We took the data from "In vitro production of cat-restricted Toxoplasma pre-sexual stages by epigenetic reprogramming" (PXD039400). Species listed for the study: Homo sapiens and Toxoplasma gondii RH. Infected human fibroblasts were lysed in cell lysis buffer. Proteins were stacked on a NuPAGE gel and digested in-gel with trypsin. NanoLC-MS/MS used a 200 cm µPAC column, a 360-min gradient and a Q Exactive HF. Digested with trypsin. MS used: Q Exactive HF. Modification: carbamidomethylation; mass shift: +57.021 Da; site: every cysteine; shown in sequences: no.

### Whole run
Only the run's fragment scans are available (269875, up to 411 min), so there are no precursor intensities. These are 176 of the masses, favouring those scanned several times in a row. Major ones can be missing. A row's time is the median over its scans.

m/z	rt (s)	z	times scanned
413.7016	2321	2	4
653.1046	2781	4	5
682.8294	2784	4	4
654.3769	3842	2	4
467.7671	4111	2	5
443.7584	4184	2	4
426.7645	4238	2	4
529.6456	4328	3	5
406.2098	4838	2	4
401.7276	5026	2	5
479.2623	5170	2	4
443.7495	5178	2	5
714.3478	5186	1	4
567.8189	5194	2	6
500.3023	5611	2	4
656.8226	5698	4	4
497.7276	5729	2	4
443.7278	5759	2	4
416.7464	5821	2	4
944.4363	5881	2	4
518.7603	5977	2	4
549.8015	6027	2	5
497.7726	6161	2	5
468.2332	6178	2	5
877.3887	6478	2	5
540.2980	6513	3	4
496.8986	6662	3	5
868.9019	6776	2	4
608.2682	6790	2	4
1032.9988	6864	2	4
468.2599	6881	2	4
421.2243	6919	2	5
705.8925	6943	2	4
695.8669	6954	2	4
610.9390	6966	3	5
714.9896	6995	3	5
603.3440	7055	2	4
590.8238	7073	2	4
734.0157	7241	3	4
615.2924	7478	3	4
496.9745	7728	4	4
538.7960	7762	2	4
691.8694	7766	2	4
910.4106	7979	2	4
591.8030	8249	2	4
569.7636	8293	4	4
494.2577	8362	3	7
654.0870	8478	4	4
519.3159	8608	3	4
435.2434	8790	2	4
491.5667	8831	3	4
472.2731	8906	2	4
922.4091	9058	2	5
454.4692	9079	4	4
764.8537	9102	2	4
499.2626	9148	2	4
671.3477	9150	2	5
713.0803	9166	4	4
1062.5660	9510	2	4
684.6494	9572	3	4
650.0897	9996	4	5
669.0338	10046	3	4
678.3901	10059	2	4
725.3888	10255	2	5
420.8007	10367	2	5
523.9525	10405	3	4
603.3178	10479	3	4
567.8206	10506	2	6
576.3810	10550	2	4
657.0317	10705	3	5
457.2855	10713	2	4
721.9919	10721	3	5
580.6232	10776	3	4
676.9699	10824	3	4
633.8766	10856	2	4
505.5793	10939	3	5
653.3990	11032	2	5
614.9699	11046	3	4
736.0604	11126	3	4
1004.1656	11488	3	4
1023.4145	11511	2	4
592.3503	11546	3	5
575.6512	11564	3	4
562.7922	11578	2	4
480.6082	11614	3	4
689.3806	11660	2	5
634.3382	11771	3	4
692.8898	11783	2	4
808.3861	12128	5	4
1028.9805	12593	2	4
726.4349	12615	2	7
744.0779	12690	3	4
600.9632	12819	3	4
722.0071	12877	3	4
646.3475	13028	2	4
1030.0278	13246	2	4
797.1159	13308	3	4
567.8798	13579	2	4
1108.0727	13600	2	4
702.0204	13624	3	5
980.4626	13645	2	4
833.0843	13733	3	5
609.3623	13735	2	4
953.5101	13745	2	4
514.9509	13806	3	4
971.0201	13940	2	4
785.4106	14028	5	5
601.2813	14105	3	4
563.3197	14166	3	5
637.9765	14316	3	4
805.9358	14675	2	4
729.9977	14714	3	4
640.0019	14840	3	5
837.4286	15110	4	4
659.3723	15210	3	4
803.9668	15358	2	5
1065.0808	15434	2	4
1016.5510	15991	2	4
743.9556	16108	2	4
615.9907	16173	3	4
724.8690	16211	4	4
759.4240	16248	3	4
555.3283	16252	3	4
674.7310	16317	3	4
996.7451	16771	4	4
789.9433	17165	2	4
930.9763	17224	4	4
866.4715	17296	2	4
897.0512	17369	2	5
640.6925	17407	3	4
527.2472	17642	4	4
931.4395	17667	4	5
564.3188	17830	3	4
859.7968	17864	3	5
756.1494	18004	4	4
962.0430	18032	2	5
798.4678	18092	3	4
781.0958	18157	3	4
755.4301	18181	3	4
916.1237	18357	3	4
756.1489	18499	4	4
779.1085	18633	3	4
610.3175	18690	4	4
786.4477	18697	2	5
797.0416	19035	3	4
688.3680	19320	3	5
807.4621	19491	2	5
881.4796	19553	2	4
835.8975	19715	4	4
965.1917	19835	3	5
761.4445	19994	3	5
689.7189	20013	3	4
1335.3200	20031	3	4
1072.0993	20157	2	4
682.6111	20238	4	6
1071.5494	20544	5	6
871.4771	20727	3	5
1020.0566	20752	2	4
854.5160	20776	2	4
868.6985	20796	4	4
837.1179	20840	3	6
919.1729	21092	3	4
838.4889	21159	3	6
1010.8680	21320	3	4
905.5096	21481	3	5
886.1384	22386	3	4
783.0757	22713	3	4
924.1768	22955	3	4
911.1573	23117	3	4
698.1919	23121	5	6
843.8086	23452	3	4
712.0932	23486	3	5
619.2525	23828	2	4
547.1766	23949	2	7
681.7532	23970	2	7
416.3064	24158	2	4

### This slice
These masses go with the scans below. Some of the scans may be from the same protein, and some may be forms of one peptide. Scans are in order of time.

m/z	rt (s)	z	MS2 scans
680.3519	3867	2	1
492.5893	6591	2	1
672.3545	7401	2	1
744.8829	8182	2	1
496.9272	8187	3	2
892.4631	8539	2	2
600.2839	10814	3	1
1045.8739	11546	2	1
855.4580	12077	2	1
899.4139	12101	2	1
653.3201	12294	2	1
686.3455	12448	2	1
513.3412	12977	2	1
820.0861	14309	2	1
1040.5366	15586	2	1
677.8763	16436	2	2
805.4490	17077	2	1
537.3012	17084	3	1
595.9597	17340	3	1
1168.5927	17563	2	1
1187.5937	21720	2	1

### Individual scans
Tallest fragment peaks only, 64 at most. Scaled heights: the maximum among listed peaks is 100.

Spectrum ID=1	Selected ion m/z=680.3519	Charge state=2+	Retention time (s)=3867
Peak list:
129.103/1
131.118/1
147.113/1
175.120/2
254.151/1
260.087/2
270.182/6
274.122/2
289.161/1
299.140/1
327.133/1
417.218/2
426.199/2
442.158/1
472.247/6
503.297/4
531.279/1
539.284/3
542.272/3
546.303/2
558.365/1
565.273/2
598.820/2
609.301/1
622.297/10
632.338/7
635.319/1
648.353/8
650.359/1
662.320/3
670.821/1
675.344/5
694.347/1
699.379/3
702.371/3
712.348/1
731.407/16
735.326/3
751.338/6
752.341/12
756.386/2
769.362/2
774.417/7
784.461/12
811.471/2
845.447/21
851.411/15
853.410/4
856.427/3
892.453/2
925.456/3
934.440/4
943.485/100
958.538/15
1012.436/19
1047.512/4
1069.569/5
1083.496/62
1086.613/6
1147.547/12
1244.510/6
Peak labels: 175.120 y1 +R | 503.297 y5 | 632.338 y6 +E | 731.407 y7 +V | 943.485 y9 +PD | 472.247 y9++ | 1147.547 y11 +GM[+15.9949] | 270.182 b3 +VLG | 417.218 b4 +M[+15.9949] | 565.273 y11-H2O++ | 648.353 p-CH4SO++
Call: VLGM[+15.9949]PDVETAVGR (0.99)
Source protein: Calcium-dependent protein kinase 1 (TGVEG_206590, A0A125YR92, Toxoplasma gondii)

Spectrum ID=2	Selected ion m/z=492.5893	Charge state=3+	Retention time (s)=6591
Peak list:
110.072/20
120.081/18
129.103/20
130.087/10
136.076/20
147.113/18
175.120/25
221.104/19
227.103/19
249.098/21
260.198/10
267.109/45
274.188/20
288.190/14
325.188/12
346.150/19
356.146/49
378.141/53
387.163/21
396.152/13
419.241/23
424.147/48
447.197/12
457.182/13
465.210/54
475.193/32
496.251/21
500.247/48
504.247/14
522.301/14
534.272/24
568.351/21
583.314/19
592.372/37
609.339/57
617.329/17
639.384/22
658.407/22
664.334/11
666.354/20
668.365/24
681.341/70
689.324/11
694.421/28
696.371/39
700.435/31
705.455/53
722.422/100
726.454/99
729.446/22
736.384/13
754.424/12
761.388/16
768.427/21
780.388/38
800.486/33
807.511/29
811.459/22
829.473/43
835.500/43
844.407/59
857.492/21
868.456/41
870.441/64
Peak labels: 175.120 y1 +R | 274.188 y2 +V | 504.247 y4 +DD | 617.329 y5 +L | 780.388 y6 +Y | 387.163 b3 +RDD | 500.247 b4 +L | 696.371 b6 +PV | 136.076 Imm-Y
Call: RDDLPVYLDDVR (0.90)
Source protein: DNA helicase (BN1205_060010, V4ZAT4, Toxoplasma gondii)

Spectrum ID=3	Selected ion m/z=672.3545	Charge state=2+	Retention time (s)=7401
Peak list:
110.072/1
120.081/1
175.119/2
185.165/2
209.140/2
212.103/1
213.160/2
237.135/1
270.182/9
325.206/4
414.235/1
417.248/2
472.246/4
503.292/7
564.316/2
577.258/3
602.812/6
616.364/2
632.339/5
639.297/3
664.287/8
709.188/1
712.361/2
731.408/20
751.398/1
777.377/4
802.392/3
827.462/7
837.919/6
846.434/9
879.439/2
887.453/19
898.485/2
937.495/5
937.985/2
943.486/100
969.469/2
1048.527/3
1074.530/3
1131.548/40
Against scan 1, the neutral mass is about 15.99 Da lighter. Recurring here: scan 1's b3, y1, y5, y6, y7, y9 and y9++. Moved by the same mass: that scan's y11 to 1131.548.
Peak labels: 175.119 y1 +R | 503.292 y5 | 632.339 y6 +E | 731.408 y7 +V | 846.434 y8 +D | 943.486 y9 +P | 472.246 y9++ | 1074.530 y10 +M | 1131.548 y11 +G | 213.160 b2 +VL | 270.182 b3 +G | 185.165 a2
Call: VLGMPDVETAVGR (0.99)
Source protein: Calcium-dependent protein kinase 1 (TGVEG_206590, A0A125YR92, Toxoplasma gondii)

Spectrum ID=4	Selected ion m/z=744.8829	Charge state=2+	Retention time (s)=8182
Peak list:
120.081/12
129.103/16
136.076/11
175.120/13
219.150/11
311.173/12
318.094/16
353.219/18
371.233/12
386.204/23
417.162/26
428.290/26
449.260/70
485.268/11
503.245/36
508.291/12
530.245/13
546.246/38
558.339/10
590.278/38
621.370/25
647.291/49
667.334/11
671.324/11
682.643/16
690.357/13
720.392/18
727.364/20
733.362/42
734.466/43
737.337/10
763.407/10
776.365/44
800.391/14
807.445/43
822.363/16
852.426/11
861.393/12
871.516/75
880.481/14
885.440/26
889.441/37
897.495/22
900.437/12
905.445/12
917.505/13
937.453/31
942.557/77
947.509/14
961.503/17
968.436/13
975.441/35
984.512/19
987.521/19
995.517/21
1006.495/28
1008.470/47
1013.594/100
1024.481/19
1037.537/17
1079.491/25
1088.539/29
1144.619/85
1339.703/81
Peak labels: 175.120 y1 +R | 508.291 y4 +GIY | 621.370 y5 +L | 734.466 y6 +I | 871.516 y7 +H | 942.557 y8 +A | 1013.594 y9 +A | 1144.619 y10 +M | 136.076 Imm-Y
Call: DTQMAAHILGIYR (0.90)
Source protein: DNA helicase (BN1205_060010, V4ZAT4, Toxoplasma gondii)

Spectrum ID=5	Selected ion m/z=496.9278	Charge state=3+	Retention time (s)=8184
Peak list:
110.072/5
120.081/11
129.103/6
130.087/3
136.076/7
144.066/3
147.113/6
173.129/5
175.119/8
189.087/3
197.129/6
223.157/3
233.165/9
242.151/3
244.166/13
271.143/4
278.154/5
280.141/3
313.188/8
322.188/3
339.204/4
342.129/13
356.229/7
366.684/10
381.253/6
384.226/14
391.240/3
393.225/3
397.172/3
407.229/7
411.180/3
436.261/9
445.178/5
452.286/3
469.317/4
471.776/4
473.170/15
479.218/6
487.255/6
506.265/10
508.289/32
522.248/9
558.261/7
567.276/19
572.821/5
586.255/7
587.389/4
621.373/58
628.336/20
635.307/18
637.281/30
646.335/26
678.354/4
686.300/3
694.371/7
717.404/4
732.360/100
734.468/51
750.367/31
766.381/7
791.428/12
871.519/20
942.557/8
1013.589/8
Same neutral mass as scan 4, in a different charge state and at about the same time. Shared peaks include that scan's y1, y4, y5, y7, y8 and y9.
Peak labels: 175.119 y1 +R | 508.289 y4 +GIY | 621.373 y5 +L | 871.519 y7 +HI | 436.261 y7++ | 942.557 y8 +A | 471.776 y8++ | 1013.589 y9 +A | 572.821 y10++ +M | 628.336 y11-NH3++ | 189.087 a2 | 280.141 int. AAH | 322.188 int. AHI | 393.225 int. AAHI | 411.180 int. MAAH | 110.072 Imm-H | 136.076 Imm-Y
Call: DTQMAAHILGIYR (0.99)
Source protein: DNA helicase (BN1205_060010, V4ZAT4, Toxoplasma gondii)

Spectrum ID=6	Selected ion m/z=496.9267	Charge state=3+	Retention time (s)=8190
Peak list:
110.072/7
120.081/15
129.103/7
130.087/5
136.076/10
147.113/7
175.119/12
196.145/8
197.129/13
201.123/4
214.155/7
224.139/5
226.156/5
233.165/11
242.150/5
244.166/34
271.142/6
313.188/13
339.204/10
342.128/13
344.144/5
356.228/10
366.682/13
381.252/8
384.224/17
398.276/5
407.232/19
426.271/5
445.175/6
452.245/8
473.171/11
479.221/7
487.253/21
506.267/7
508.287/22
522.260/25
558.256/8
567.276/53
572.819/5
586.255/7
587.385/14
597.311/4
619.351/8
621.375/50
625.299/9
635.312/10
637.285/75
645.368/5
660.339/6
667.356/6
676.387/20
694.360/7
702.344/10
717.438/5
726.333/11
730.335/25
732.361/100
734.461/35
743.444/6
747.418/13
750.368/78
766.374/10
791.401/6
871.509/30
Same precursor as scan 5 and at about the same time. Recurring here: scan 5's y1, y4, y5, y7 and y10++.
Peak labels: 175.119 y1 +R | 508.287 y4 +GIY | 621.375 y5 +L | 734.461 y6 +I | 871.509 y7 +H | 572.819 y10++ +MAA | 717.438 y6-NH3 | 110.072 Imm-H | 136.076 Imm-Y
Call: DTQMAAHILGIYR (0.99)
Source protein: DNA helicase (BN1205_060010, V4ZAT4, Toxoplasma gondii)

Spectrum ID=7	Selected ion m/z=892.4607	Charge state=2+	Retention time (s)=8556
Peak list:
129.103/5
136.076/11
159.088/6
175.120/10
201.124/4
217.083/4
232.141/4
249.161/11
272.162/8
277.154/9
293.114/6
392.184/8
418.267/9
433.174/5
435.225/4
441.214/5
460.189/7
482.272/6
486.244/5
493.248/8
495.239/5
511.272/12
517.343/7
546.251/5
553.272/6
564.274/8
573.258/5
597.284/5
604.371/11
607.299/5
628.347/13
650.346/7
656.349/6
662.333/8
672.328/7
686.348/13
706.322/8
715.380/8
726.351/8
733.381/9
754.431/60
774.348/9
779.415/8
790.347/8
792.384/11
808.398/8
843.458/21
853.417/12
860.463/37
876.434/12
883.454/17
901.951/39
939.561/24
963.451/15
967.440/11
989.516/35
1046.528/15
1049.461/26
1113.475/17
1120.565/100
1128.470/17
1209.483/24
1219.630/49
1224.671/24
Peak labels: 418.267 y4 | 517.343 y5 +V | 604.371 y6 +S | 989.516 y9 +EQQ | 1120.565 y10 +M | 1219.630 y11 +V | 272.162 b3 +SAI | 435.225 b4 +Y | 564.274 b5 +E | 129.103 y1-H2O | 201.124 y2-NH3 | 843.458 y8-NH3 | 546.251 b5-H2O | 883.454 p-NH3++ | 392.184 int. YEV | 136.076 Imm-Y
Call: SAIYEVMEQQSVSIAK at M+1 (0.99)
Source protein: DNA helicase (BN1205_060010, V4ZAT4, Toxoplasma gondii)

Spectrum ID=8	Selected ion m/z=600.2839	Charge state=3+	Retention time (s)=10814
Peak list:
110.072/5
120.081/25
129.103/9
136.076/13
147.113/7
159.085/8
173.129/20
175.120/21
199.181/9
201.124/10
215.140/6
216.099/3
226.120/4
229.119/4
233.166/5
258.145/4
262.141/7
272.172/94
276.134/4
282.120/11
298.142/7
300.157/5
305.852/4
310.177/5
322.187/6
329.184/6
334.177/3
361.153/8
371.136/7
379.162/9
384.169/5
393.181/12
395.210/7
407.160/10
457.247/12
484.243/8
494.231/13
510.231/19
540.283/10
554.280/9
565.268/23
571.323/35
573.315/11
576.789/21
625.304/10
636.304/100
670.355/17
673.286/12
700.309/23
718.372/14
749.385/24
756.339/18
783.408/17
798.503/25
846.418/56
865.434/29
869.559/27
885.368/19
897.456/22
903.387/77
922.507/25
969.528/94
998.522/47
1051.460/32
Peak labels: 147.113 y1 +K | 262.141 y2 +D | 393.181 y3 +M | 494.231 y4 +T | 565.268 y5 +A | 636.304 y6 +A | 749.385 y7 +I | 282.120 b3 +SGH | 395.210 b4 +I | 510.231 b5 +D | 673.286 b6 +Y | 903.387 b8 +TE | 129.103 y1-H2O | 756.339 b7-H2O | 885.368 b8-H2O | 110.072 Imm-H | 120.081 Imm-F | 136.076 Imm-Y
Call: SGHIDYTEFIAATMDK (0.99)
Source protein: Calcium-dependent protein kinase 1 (TGVEG_206590, A0A125YR92, Toxoplasma gondii)

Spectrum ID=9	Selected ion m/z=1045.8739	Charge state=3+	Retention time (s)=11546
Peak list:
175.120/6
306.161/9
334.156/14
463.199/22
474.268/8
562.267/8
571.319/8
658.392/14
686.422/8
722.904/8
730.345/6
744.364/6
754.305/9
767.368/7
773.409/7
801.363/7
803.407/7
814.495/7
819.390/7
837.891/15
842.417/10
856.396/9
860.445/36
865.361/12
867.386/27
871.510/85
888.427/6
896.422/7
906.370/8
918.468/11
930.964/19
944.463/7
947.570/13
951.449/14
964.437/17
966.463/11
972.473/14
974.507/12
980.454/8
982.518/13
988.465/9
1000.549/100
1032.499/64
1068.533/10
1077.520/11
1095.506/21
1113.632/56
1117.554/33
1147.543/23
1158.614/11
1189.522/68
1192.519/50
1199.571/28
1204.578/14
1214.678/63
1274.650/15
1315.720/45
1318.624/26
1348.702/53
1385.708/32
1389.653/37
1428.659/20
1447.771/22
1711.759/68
Peak labels: 175.120 y1 +R | 474.268 y4 +LAD | 686.422 y6 +LV | 871.510 y9 +GGA | 1000.549 y10 +E | 1113.632 y11 +L | 1214.678 y12 +T | 1315.720 y13 +T | 930.964 y18++ | 1158.614 y22++ | 819.390 b10 | 918.468 b11 +V | 1274.650 b14 +IKD | 982.518 y10-H2O | 730.345 b9-H2O | 801.363 b10-H2O | 571.319 b13-H2O++
Call: GSSSSGLTAAVIKDPATM[+15.9949]ETTLEGGALVLADR at M+1 (0.90)
Source protein: DNA helicase (BN1205_060010, V4ZAT4, Toxoplasma gondii)

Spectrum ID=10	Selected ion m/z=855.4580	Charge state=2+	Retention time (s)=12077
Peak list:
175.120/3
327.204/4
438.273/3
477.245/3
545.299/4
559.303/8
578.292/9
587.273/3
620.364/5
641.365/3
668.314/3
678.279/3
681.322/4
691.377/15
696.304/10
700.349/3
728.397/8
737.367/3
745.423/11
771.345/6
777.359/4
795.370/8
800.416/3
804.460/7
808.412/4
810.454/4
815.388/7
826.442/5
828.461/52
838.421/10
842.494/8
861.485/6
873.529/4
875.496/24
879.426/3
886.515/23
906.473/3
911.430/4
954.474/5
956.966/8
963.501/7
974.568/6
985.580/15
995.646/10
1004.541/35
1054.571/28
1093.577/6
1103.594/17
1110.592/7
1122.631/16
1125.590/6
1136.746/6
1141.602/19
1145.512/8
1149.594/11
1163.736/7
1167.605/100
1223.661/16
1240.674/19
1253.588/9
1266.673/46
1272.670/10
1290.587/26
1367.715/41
Peak labels: 175.120 y1 +R | 477.245 y4 +NTS | 578.292 y5 +T | 691.377 y6 +L | 804.460 y7 +I | 875.496 y8 +A | 1004.541 y9 +E | 1167.605 y10 +Y | 1266.673 y11 +V | 1367.715 y12 +T | 1149.594 y10-H2O
Call: AASLTVYEAILTNTSR (0.99)
Source protein: DNA helicase (BN1205_060010, V4ZAT4, Toxoplasma gondii)
Apparently also in the isolation window: LLGPNASPDGLIPWTR, 2+, precursor 853.97. Ions: 559.303 y4 | 842.494 y7 | 1054.571 y9 | 1141.602 y10

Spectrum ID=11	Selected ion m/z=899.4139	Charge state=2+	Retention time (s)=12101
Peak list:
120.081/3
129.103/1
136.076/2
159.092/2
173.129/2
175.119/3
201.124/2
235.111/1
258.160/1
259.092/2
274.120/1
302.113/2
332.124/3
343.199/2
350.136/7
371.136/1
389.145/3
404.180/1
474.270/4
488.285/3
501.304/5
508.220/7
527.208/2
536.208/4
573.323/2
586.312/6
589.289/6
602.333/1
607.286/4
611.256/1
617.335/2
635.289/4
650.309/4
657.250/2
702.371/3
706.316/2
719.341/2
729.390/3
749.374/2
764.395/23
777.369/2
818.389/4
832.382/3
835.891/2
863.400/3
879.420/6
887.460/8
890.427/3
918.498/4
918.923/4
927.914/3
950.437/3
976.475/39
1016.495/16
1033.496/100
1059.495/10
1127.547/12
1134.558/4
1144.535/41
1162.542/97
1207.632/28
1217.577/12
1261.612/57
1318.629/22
Peak labels: 175.119 y1 +R | 488.285 y4 +EAL | 617.335 y5 +E | 764.395 y6 +F | 879.420 y7 +D | 976.475 y8 +P | 1033.496 y9 +G | 1162.542 y10 +E | 1261.612 y11 +V | 235.111 b2 +FS | 350.136 b3 +D | 635.289 b5 +WV | 1144.535 y10-H2O | 332.124 b3-H2O | 607.286 a5 | 259.092 int. EE | 274.120 int. DW-CO | 302.113 int. DW | 371.136 int. SDW-H2O | 389.145 int. SDW | 120.081 Imm-F | 159.092 Imm-W
Call: FSDWVEGPDFEEALR at M+1 (0.99)
Source protein: DNA helicase (BN1205_060010, V4ZAT4, Toxoplasma gondii)

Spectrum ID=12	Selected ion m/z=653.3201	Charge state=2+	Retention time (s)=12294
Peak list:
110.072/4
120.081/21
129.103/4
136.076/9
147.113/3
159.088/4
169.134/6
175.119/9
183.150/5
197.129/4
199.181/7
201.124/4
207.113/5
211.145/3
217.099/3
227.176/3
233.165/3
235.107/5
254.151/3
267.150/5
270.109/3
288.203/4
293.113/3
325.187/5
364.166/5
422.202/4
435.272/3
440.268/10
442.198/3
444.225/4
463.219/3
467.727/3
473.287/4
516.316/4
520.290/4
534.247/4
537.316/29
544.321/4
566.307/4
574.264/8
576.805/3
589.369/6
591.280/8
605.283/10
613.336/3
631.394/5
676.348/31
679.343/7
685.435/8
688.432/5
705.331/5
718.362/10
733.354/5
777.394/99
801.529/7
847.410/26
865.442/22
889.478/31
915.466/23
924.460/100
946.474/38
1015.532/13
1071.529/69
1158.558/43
Peak labels: 175.119 y1 +R | 288.203 y2 +L | 516.316 y4 +EV | 676.348 y5 +C | 777.394 y6 +T | 924.460 y7 +F | 1071.529 y8 +F | 1158.558 y9 +S | 235.107 b2 +FS | 217.099 b2-H2O | 364.166 b3-H2O | 207.113 a2 | 120.081 Imm-F
Call: FSFFTCEVLR (0.99)
Source protein: DNA helicase (BN1205_060010, V4ZAT4, Toxoplasma gondii)

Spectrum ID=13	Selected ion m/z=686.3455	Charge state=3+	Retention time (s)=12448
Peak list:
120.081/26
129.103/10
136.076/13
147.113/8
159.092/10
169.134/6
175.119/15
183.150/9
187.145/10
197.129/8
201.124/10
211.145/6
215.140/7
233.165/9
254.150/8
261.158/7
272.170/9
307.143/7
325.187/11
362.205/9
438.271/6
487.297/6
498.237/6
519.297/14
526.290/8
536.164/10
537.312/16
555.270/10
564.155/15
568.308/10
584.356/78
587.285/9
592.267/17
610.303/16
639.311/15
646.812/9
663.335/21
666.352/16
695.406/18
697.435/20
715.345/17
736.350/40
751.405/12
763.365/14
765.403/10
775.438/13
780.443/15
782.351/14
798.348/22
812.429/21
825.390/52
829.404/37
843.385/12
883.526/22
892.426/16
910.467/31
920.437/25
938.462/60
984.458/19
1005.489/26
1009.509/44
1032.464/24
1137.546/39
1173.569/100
Peak labels: 147.113 y1 +K | 307.143 y2 +C | 555.270 y4 +FT | 763.365 y6 +HA | 1005.489 y8 +LE | 1173.569 y10 +PA | 587.285 y10++ | 736.350 y13++ +PSN | 261.158 b2 +LF | 129.103 y1-H2O | 568.308 b5-H2O | 233.165 a2 | 120.081 Imm-F
Call: LFDPLPSNPALEHAFTCK (0.90)
Source protein: Putative transmembrane protein (BN1205_099940, A0A125YU27, Toxoplasma gondii)

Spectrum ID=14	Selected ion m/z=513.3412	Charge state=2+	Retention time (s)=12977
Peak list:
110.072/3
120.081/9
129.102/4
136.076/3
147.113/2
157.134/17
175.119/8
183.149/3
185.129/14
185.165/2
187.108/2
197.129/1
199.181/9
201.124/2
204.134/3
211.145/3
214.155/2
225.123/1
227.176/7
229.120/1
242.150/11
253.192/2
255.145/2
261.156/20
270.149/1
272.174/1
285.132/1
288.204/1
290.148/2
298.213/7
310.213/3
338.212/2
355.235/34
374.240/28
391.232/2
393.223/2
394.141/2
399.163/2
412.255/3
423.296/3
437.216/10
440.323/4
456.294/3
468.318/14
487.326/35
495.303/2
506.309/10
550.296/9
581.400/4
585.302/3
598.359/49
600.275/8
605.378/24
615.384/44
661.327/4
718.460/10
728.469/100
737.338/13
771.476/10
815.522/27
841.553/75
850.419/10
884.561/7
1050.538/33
Peak labels: 147.113 y1 +K | 204.134 y2 +G | 261.156 y3 +G | 374.240 y4 +I | 487.326 y5 +L | 615.384 y6 +Q | 728.469 y7 +L | 841.553 y8 +L | 185.129 b2 +AL | 298.213 b3 +L | 129.102 y1-H2O | 187.108 y2-NH3 | 598.359 y6-NH3 | 157.134 a2 | 199.181 int. LL-CO | 214.155 int. LQ-CO | 227.176 int. LL | 242.150 int. LQ | 355.235 int. LLQ | 412.255 int. QLIG | 468.318 int. LLLQ
Call: ALLLQLIGGK (0.99)
Source protein: DNA helicase (BN1205_060010, V4ZAT4, Toxoplasma gondii)

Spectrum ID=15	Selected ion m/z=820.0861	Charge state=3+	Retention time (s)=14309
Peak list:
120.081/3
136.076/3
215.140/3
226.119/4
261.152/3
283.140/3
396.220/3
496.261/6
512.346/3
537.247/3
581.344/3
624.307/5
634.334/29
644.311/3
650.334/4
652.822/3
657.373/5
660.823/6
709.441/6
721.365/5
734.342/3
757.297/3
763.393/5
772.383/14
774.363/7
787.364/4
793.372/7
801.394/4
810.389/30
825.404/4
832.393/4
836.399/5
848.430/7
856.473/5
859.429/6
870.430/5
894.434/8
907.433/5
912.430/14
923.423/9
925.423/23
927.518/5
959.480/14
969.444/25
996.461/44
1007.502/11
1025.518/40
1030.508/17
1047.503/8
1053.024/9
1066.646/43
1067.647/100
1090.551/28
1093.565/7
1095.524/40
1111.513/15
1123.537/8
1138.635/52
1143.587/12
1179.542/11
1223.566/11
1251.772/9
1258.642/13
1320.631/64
Peak labels: 624.307 y5 | 810.389 y6 +W | 925.423 y7 +D | 996.461 y8 +A | 1095.524 y9 +V | 1223.566 y10 +Q | 1320.631 y11 +P | 660.823 y11++ | 581.344 b6 | 825.404 b8 +ED | 912.430 b9 +S | 1025.518 b10 +L | 793.372 y6-NH3 | 283.140 b3-NH3 | 226.119 b5-NH3++ | 894.434 b9-H2O | 1007.502 b10-H2O | 136.076 Imm-Y
Call: KGNPALEDSLIPQVADWYANTR (0.99)
Source protein: DNA helicase (BN1205_060010, V4ZAT4, Toxoplasma gondii)

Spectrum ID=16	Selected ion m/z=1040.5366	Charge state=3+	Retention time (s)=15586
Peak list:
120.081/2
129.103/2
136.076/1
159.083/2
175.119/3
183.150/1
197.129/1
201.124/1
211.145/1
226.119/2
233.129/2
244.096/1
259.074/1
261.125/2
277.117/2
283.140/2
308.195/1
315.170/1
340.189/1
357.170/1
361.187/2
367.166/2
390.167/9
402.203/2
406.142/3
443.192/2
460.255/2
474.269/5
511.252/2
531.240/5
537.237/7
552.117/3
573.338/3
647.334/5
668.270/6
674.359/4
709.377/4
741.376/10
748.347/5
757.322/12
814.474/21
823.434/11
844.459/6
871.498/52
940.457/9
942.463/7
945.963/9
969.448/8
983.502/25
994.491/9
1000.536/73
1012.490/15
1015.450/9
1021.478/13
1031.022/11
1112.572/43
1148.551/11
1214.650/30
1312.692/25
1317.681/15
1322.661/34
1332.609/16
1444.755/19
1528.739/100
Peak labels: 175.119 y1 +R | 361.187 y3 +AD | 474.269 y4 +L | 573.338 y5 +V | 814.474 y8 +GAL | 871.498 y9 +G | 1000.536 y10 +E | 1214.650 y12 +TL | 1444.755 y14 +ET | 748.347 b9 | 983.502 y10-NH3 | 994.491 b21-H2O++
Call: GSSSSGLTAAVIKDPATMETTLEGGALVLADR at M+1 (0.90)
Source protein: DNA helicase (BN1205_060010, V4ZAT4, Toxoplasma gondii)

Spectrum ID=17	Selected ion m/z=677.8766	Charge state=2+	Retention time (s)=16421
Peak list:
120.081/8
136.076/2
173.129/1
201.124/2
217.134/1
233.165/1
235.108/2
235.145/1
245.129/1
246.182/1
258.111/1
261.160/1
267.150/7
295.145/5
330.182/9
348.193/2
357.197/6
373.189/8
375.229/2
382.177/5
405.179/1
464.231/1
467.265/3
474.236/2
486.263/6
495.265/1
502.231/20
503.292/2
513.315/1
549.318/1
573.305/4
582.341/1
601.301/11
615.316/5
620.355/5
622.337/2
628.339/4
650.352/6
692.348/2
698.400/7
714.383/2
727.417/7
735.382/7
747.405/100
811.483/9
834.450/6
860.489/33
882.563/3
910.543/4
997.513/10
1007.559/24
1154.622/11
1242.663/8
Peak labels: 246.182 y2 +VK | 375.229 y3 +E | 650.352 y5 +FQ | 747.405 y6 +P | 860.489 y7 +L | 1007.559 y8 +F | 1154.622 y9 +F | 201.124 b2 +LS | 348.193 b3 +F | 495.265 b4 +F | 330.182 b3-H2O | 834.450 b7-H2O | 173.129 a2 | 467.265 a4 | 217.134 int. PF-CO | 233.165 int. FL-CO | 235.108 int. SF | 245.129 int. PF | 258.111 int. QE | 261.160 int. FL | 267.150 int. FF-CO | 295.145 int. FF | 373.189 int. PFQ | 382.177 int. SFF | 405.179 int. FQE | 502.231 int. PFQE | 601.301 int. PFQEV | 120.081 Imm-F
Call: LSFFLPFQEVK (0.99)
Source protein: DNA helicase (BN1205_060010, V4ZAT4, Toxoplasma gondii)

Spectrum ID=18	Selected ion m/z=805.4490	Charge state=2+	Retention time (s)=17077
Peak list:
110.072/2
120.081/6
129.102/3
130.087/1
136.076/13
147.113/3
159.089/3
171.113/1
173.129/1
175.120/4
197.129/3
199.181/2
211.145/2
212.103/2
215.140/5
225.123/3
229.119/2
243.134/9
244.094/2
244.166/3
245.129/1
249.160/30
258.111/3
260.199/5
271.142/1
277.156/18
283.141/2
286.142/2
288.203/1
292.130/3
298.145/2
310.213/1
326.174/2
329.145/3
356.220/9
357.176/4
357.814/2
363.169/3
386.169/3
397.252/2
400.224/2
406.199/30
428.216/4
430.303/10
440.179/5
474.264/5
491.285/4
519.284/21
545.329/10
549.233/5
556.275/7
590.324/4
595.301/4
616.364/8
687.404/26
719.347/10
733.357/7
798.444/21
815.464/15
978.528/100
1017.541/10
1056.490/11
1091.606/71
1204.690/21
Peak labels: 147.113 y1 +K | 260.199 y2 +L | 430.303 y4 +AV | 545.329 y5 +D | 616.364 y6 +A | 687.404 y7 +A | 815.464 y8 +Q | 978.528 y9 +Y | 1091.606 y10 +L | 1204.690 y11 +L | 277.156 b2 +YI | 406.199 b3 +E | 519.284 b4 +L | 129.102 y1-H2O | 130.087 y1-NH3 | 798.444 y8-NH3 | 249.160 a2 | 491.285 a4 | 171.113 int. AV | 215.140 int. IE-CO | 225.123 int. IE-H2O | 243.134 int. IE | 258.111 int. AAD | 271.142 int. QAA | 286.142 int. DAV | 292.130 int. YQ | 329.145 int. AADA | 356.220 int. IEL | 357.176 int. ADAV | 363.169 int. YQA | 386.169 int. QAAD | 136.076 Imm-Y
Call: YIELLYQAADAVLK (0.99)
Source protein: DNA helicase (BN1205_060010, V4ZAT4, Toxoplasma gondii)

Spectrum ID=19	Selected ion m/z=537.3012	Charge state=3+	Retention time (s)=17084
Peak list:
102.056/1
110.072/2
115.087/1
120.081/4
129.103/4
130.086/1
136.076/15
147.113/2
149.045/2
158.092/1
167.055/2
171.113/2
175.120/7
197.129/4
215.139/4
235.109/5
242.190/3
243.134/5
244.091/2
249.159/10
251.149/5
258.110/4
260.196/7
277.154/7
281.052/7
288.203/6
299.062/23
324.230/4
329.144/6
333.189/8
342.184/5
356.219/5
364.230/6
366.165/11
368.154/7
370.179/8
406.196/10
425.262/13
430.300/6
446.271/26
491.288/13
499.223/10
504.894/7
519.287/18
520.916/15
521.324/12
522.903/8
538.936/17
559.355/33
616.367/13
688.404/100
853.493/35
The same neutral mass as scan 18, in a different charge state and at about the same time. Shared peaks include scan 18's b2, b3, b4, y1, y2, y4 and y6.
Peak labels: 147.113 y1 +K | 260.196 y2 +L | 430.300 y4 +AV | 616.367 y6 +AD | 277.154 b2 +YI | 406.196 b3 +E | 519.287 b4 +L | 129.103 y1-H2O | 130.086 y1-NH3 | 249.159 a2 | 491.288 a4 | 102.056 Imm-E | 136.076 Imm-Y
Call: YIELLYQAADAVLK (0.99)
Source protein: DNA helicase (BN1205_060010, V4ZAT4, Toxoplasma gondii)

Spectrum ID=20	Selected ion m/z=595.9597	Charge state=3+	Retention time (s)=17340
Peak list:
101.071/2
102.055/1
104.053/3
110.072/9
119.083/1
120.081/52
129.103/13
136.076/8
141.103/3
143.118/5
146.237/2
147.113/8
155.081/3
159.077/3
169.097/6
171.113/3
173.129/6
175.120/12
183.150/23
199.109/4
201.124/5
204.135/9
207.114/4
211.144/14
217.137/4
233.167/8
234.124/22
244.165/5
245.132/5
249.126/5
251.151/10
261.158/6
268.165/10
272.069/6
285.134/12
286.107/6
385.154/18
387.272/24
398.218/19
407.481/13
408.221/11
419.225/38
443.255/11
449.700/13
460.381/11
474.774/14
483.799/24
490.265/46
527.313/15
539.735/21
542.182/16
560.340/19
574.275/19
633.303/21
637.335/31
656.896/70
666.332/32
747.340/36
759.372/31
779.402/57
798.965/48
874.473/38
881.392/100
Peak labels: 147.113 y1 +K | 204.135 y2 +G | 419.225 y4 +SQ | 490.265 y5 +A | 637.335 y6 +F | 881.392 y8 +DE | 129.103 y1-H2O | 234.124 a2 | 398.218 int. FLH | 101.071 Imm-Q | 102.055 Imm-E | 110.072 Imm-H | 120.081 Imm-F
Call: NFFLHFVDEFASQGK (0.85)
Source protein: DNA helicase (BN1205_060010, V4ZAT4, Toxoplasma gondii)

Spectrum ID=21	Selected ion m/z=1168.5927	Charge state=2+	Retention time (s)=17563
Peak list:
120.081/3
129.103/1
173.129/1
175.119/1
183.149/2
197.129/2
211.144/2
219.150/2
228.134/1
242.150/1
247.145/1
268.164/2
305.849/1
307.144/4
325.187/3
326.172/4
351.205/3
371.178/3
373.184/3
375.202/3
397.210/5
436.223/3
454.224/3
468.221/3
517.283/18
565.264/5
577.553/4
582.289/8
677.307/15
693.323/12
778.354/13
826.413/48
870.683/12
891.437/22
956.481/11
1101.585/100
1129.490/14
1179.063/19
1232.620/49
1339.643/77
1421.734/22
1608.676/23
Peak labels: 307.144 y2 +CK | 517.283 y4 +PL | 677.307 y5 +C | 778.354 y6 +T | 891.437 y7 +L | 1101.585 y9 +PL | 1232.620 y10 +M | 247.145 b2 +VF | 375.202 b3 +Q | 956.481 b9 | 129.103 y1-H2O | 219.150 a2 | 183.149 int. PL-CO | 197.129 int. PV | 211.144 int. PL | 325.187 int. QPV | 326.172 int. PVE | 371.178 int. CPL | 373.184 int. FQP | 397.210 int. PVEA | 582.289 int. PVEANA | 120.081 Imm-F
Call: VFQPVEANAFMPLLTCPLCK at M+1 (0.99)
Source protein: DNA helicase (BN1205_060010, V4ZAT4, Toxoplasma gondii)

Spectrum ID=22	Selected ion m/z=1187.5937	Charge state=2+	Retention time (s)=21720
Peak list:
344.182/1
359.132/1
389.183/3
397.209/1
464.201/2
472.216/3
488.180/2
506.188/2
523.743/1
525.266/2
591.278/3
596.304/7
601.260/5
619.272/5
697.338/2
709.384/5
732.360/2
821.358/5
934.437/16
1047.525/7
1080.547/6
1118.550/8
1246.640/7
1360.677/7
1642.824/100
Peak labels: 464.201 y4 | 821.358 y7 +EEV | 934.437 y8 +I | 1047.525 y9 +I | 1118.550 y10 +A | 1642.824 y15 | 389.183 b3 +LGW[+31.9898] | 619.272 b5 +TE | 732.360 b6 +I | 472.216 b4-H2O | 601.260 b5-H2O | 591.278 a5 | 344.182 int. TEI | 397.209 int. IPAD | 506.188 int. GW[+31.9898]TE | 525.266 int. PADLQ | 596.304 int. PADLQA
Call: LGW[+31.9898]TEIPADLQAIIEEVDSDK (0.40)
Source protein: Calcium-dependent protein kinase 1 (TGVEG_206590, A0A125YR92, Toxoplasma gondii), if the peptide is right

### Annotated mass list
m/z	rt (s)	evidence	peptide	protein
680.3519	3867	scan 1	VLGM[+15.9949]PDVETAVGR	Calcium-dependent protein kinase 1 (A0A125YR92)
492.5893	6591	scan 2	RDDLPVYLDDVR	DNA helicase (V4ZAT4)
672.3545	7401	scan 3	VLGMPDVETAVGR	Calcium-dependent protein kinase 1 (A0A125YR92)
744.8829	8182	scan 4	DTQMAAHILGIYR	DNA helicase (V4ZAT4)
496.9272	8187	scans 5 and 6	DTQMAAHILGIYR	DNA helicase (V4ZAT4)
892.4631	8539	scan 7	SAIYEVMEQQSVSIAK at M+1	DNA helicase (V4ZAT4)
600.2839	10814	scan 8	SGHIDYTEFIAATMDK	Calcium-dependent protein kinase 1 (A0A125YR92)
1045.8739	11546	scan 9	GSSSSGLTAAVIKDPATM[+15.9949]ETTLEGGALVLADR at M+1	DNA helicase (V4ZAT4)
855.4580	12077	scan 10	AASLTVYEAILTNTSR	DNA helicase (V4ZAT4)
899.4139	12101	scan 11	FSDWVEGPDFEEALR at M+1	DNA helicase (V4ZAT4)
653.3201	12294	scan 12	FSFFTCEVLR	DNA helicase (V4ZAT4)
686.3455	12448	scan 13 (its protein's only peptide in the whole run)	LFDPLPSNPALEHAFTCK	Putative transmembrane protein (A0A125YU27) (rests on one peptide)
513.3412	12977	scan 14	ALLLQLIGGK	DNA helicase (V4ZAT4)
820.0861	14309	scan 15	KGNPALEDSLIPQVADWYANTR	DNA helicase (V4ZAT4)
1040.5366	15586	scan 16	GSSSSGLTAAVIKDPATMETTLEGGALVLADR at M+1	DNA helicase (V4ZAT4)
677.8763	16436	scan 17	LSFFLPFQEVK	DNA helicase (V4ZAT4)
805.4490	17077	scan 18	YIELLYQAADAVLK	DNA helicase (V4ZAT4)
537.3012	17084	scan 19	YIELLYQAADAVLK	DNA helicase (V4ZAT4)
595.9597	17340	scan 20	NFFLHFVDEFASQGK	DNA helicase (V4ZAT4)
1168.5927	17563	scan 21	VFQPVEANAFMPLLTCPLCK at M+1	DNA helicase (V4ZAT4)
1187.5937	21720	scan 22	LGW[+31.9898]TEIPADLQAIIEEVDSDK (only a guess)	Calcium-dependent protein kinase 1 (A0A125YR92), if the peptide is right

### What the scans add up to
- Scans 1, 3 and 8: 2 peptides of Calcium-dependent protein kinase 1 (TGVEG_206590, A0A125YR92, Toxoplasma gondii). These scans cover residues 627-642 and 674-686 of its 786 residues. Scan 22 may belong here too.
- Scans 2, 4, 5, 6, 7, 9, 10, 11, 12, 14, 15, 16, 17, 18, 19, 20 and 21: 13 peptides of DNA helicase (BN1205_060010, V4ZAT4, Toxoplasma gondii). These scans cover residues 52-66, 91-102, 126-155, 246-255, 277-296, 311-321, 440-449, 496-527, 544-559, 618-630, 684-705 and 742-756 of its 864 residues.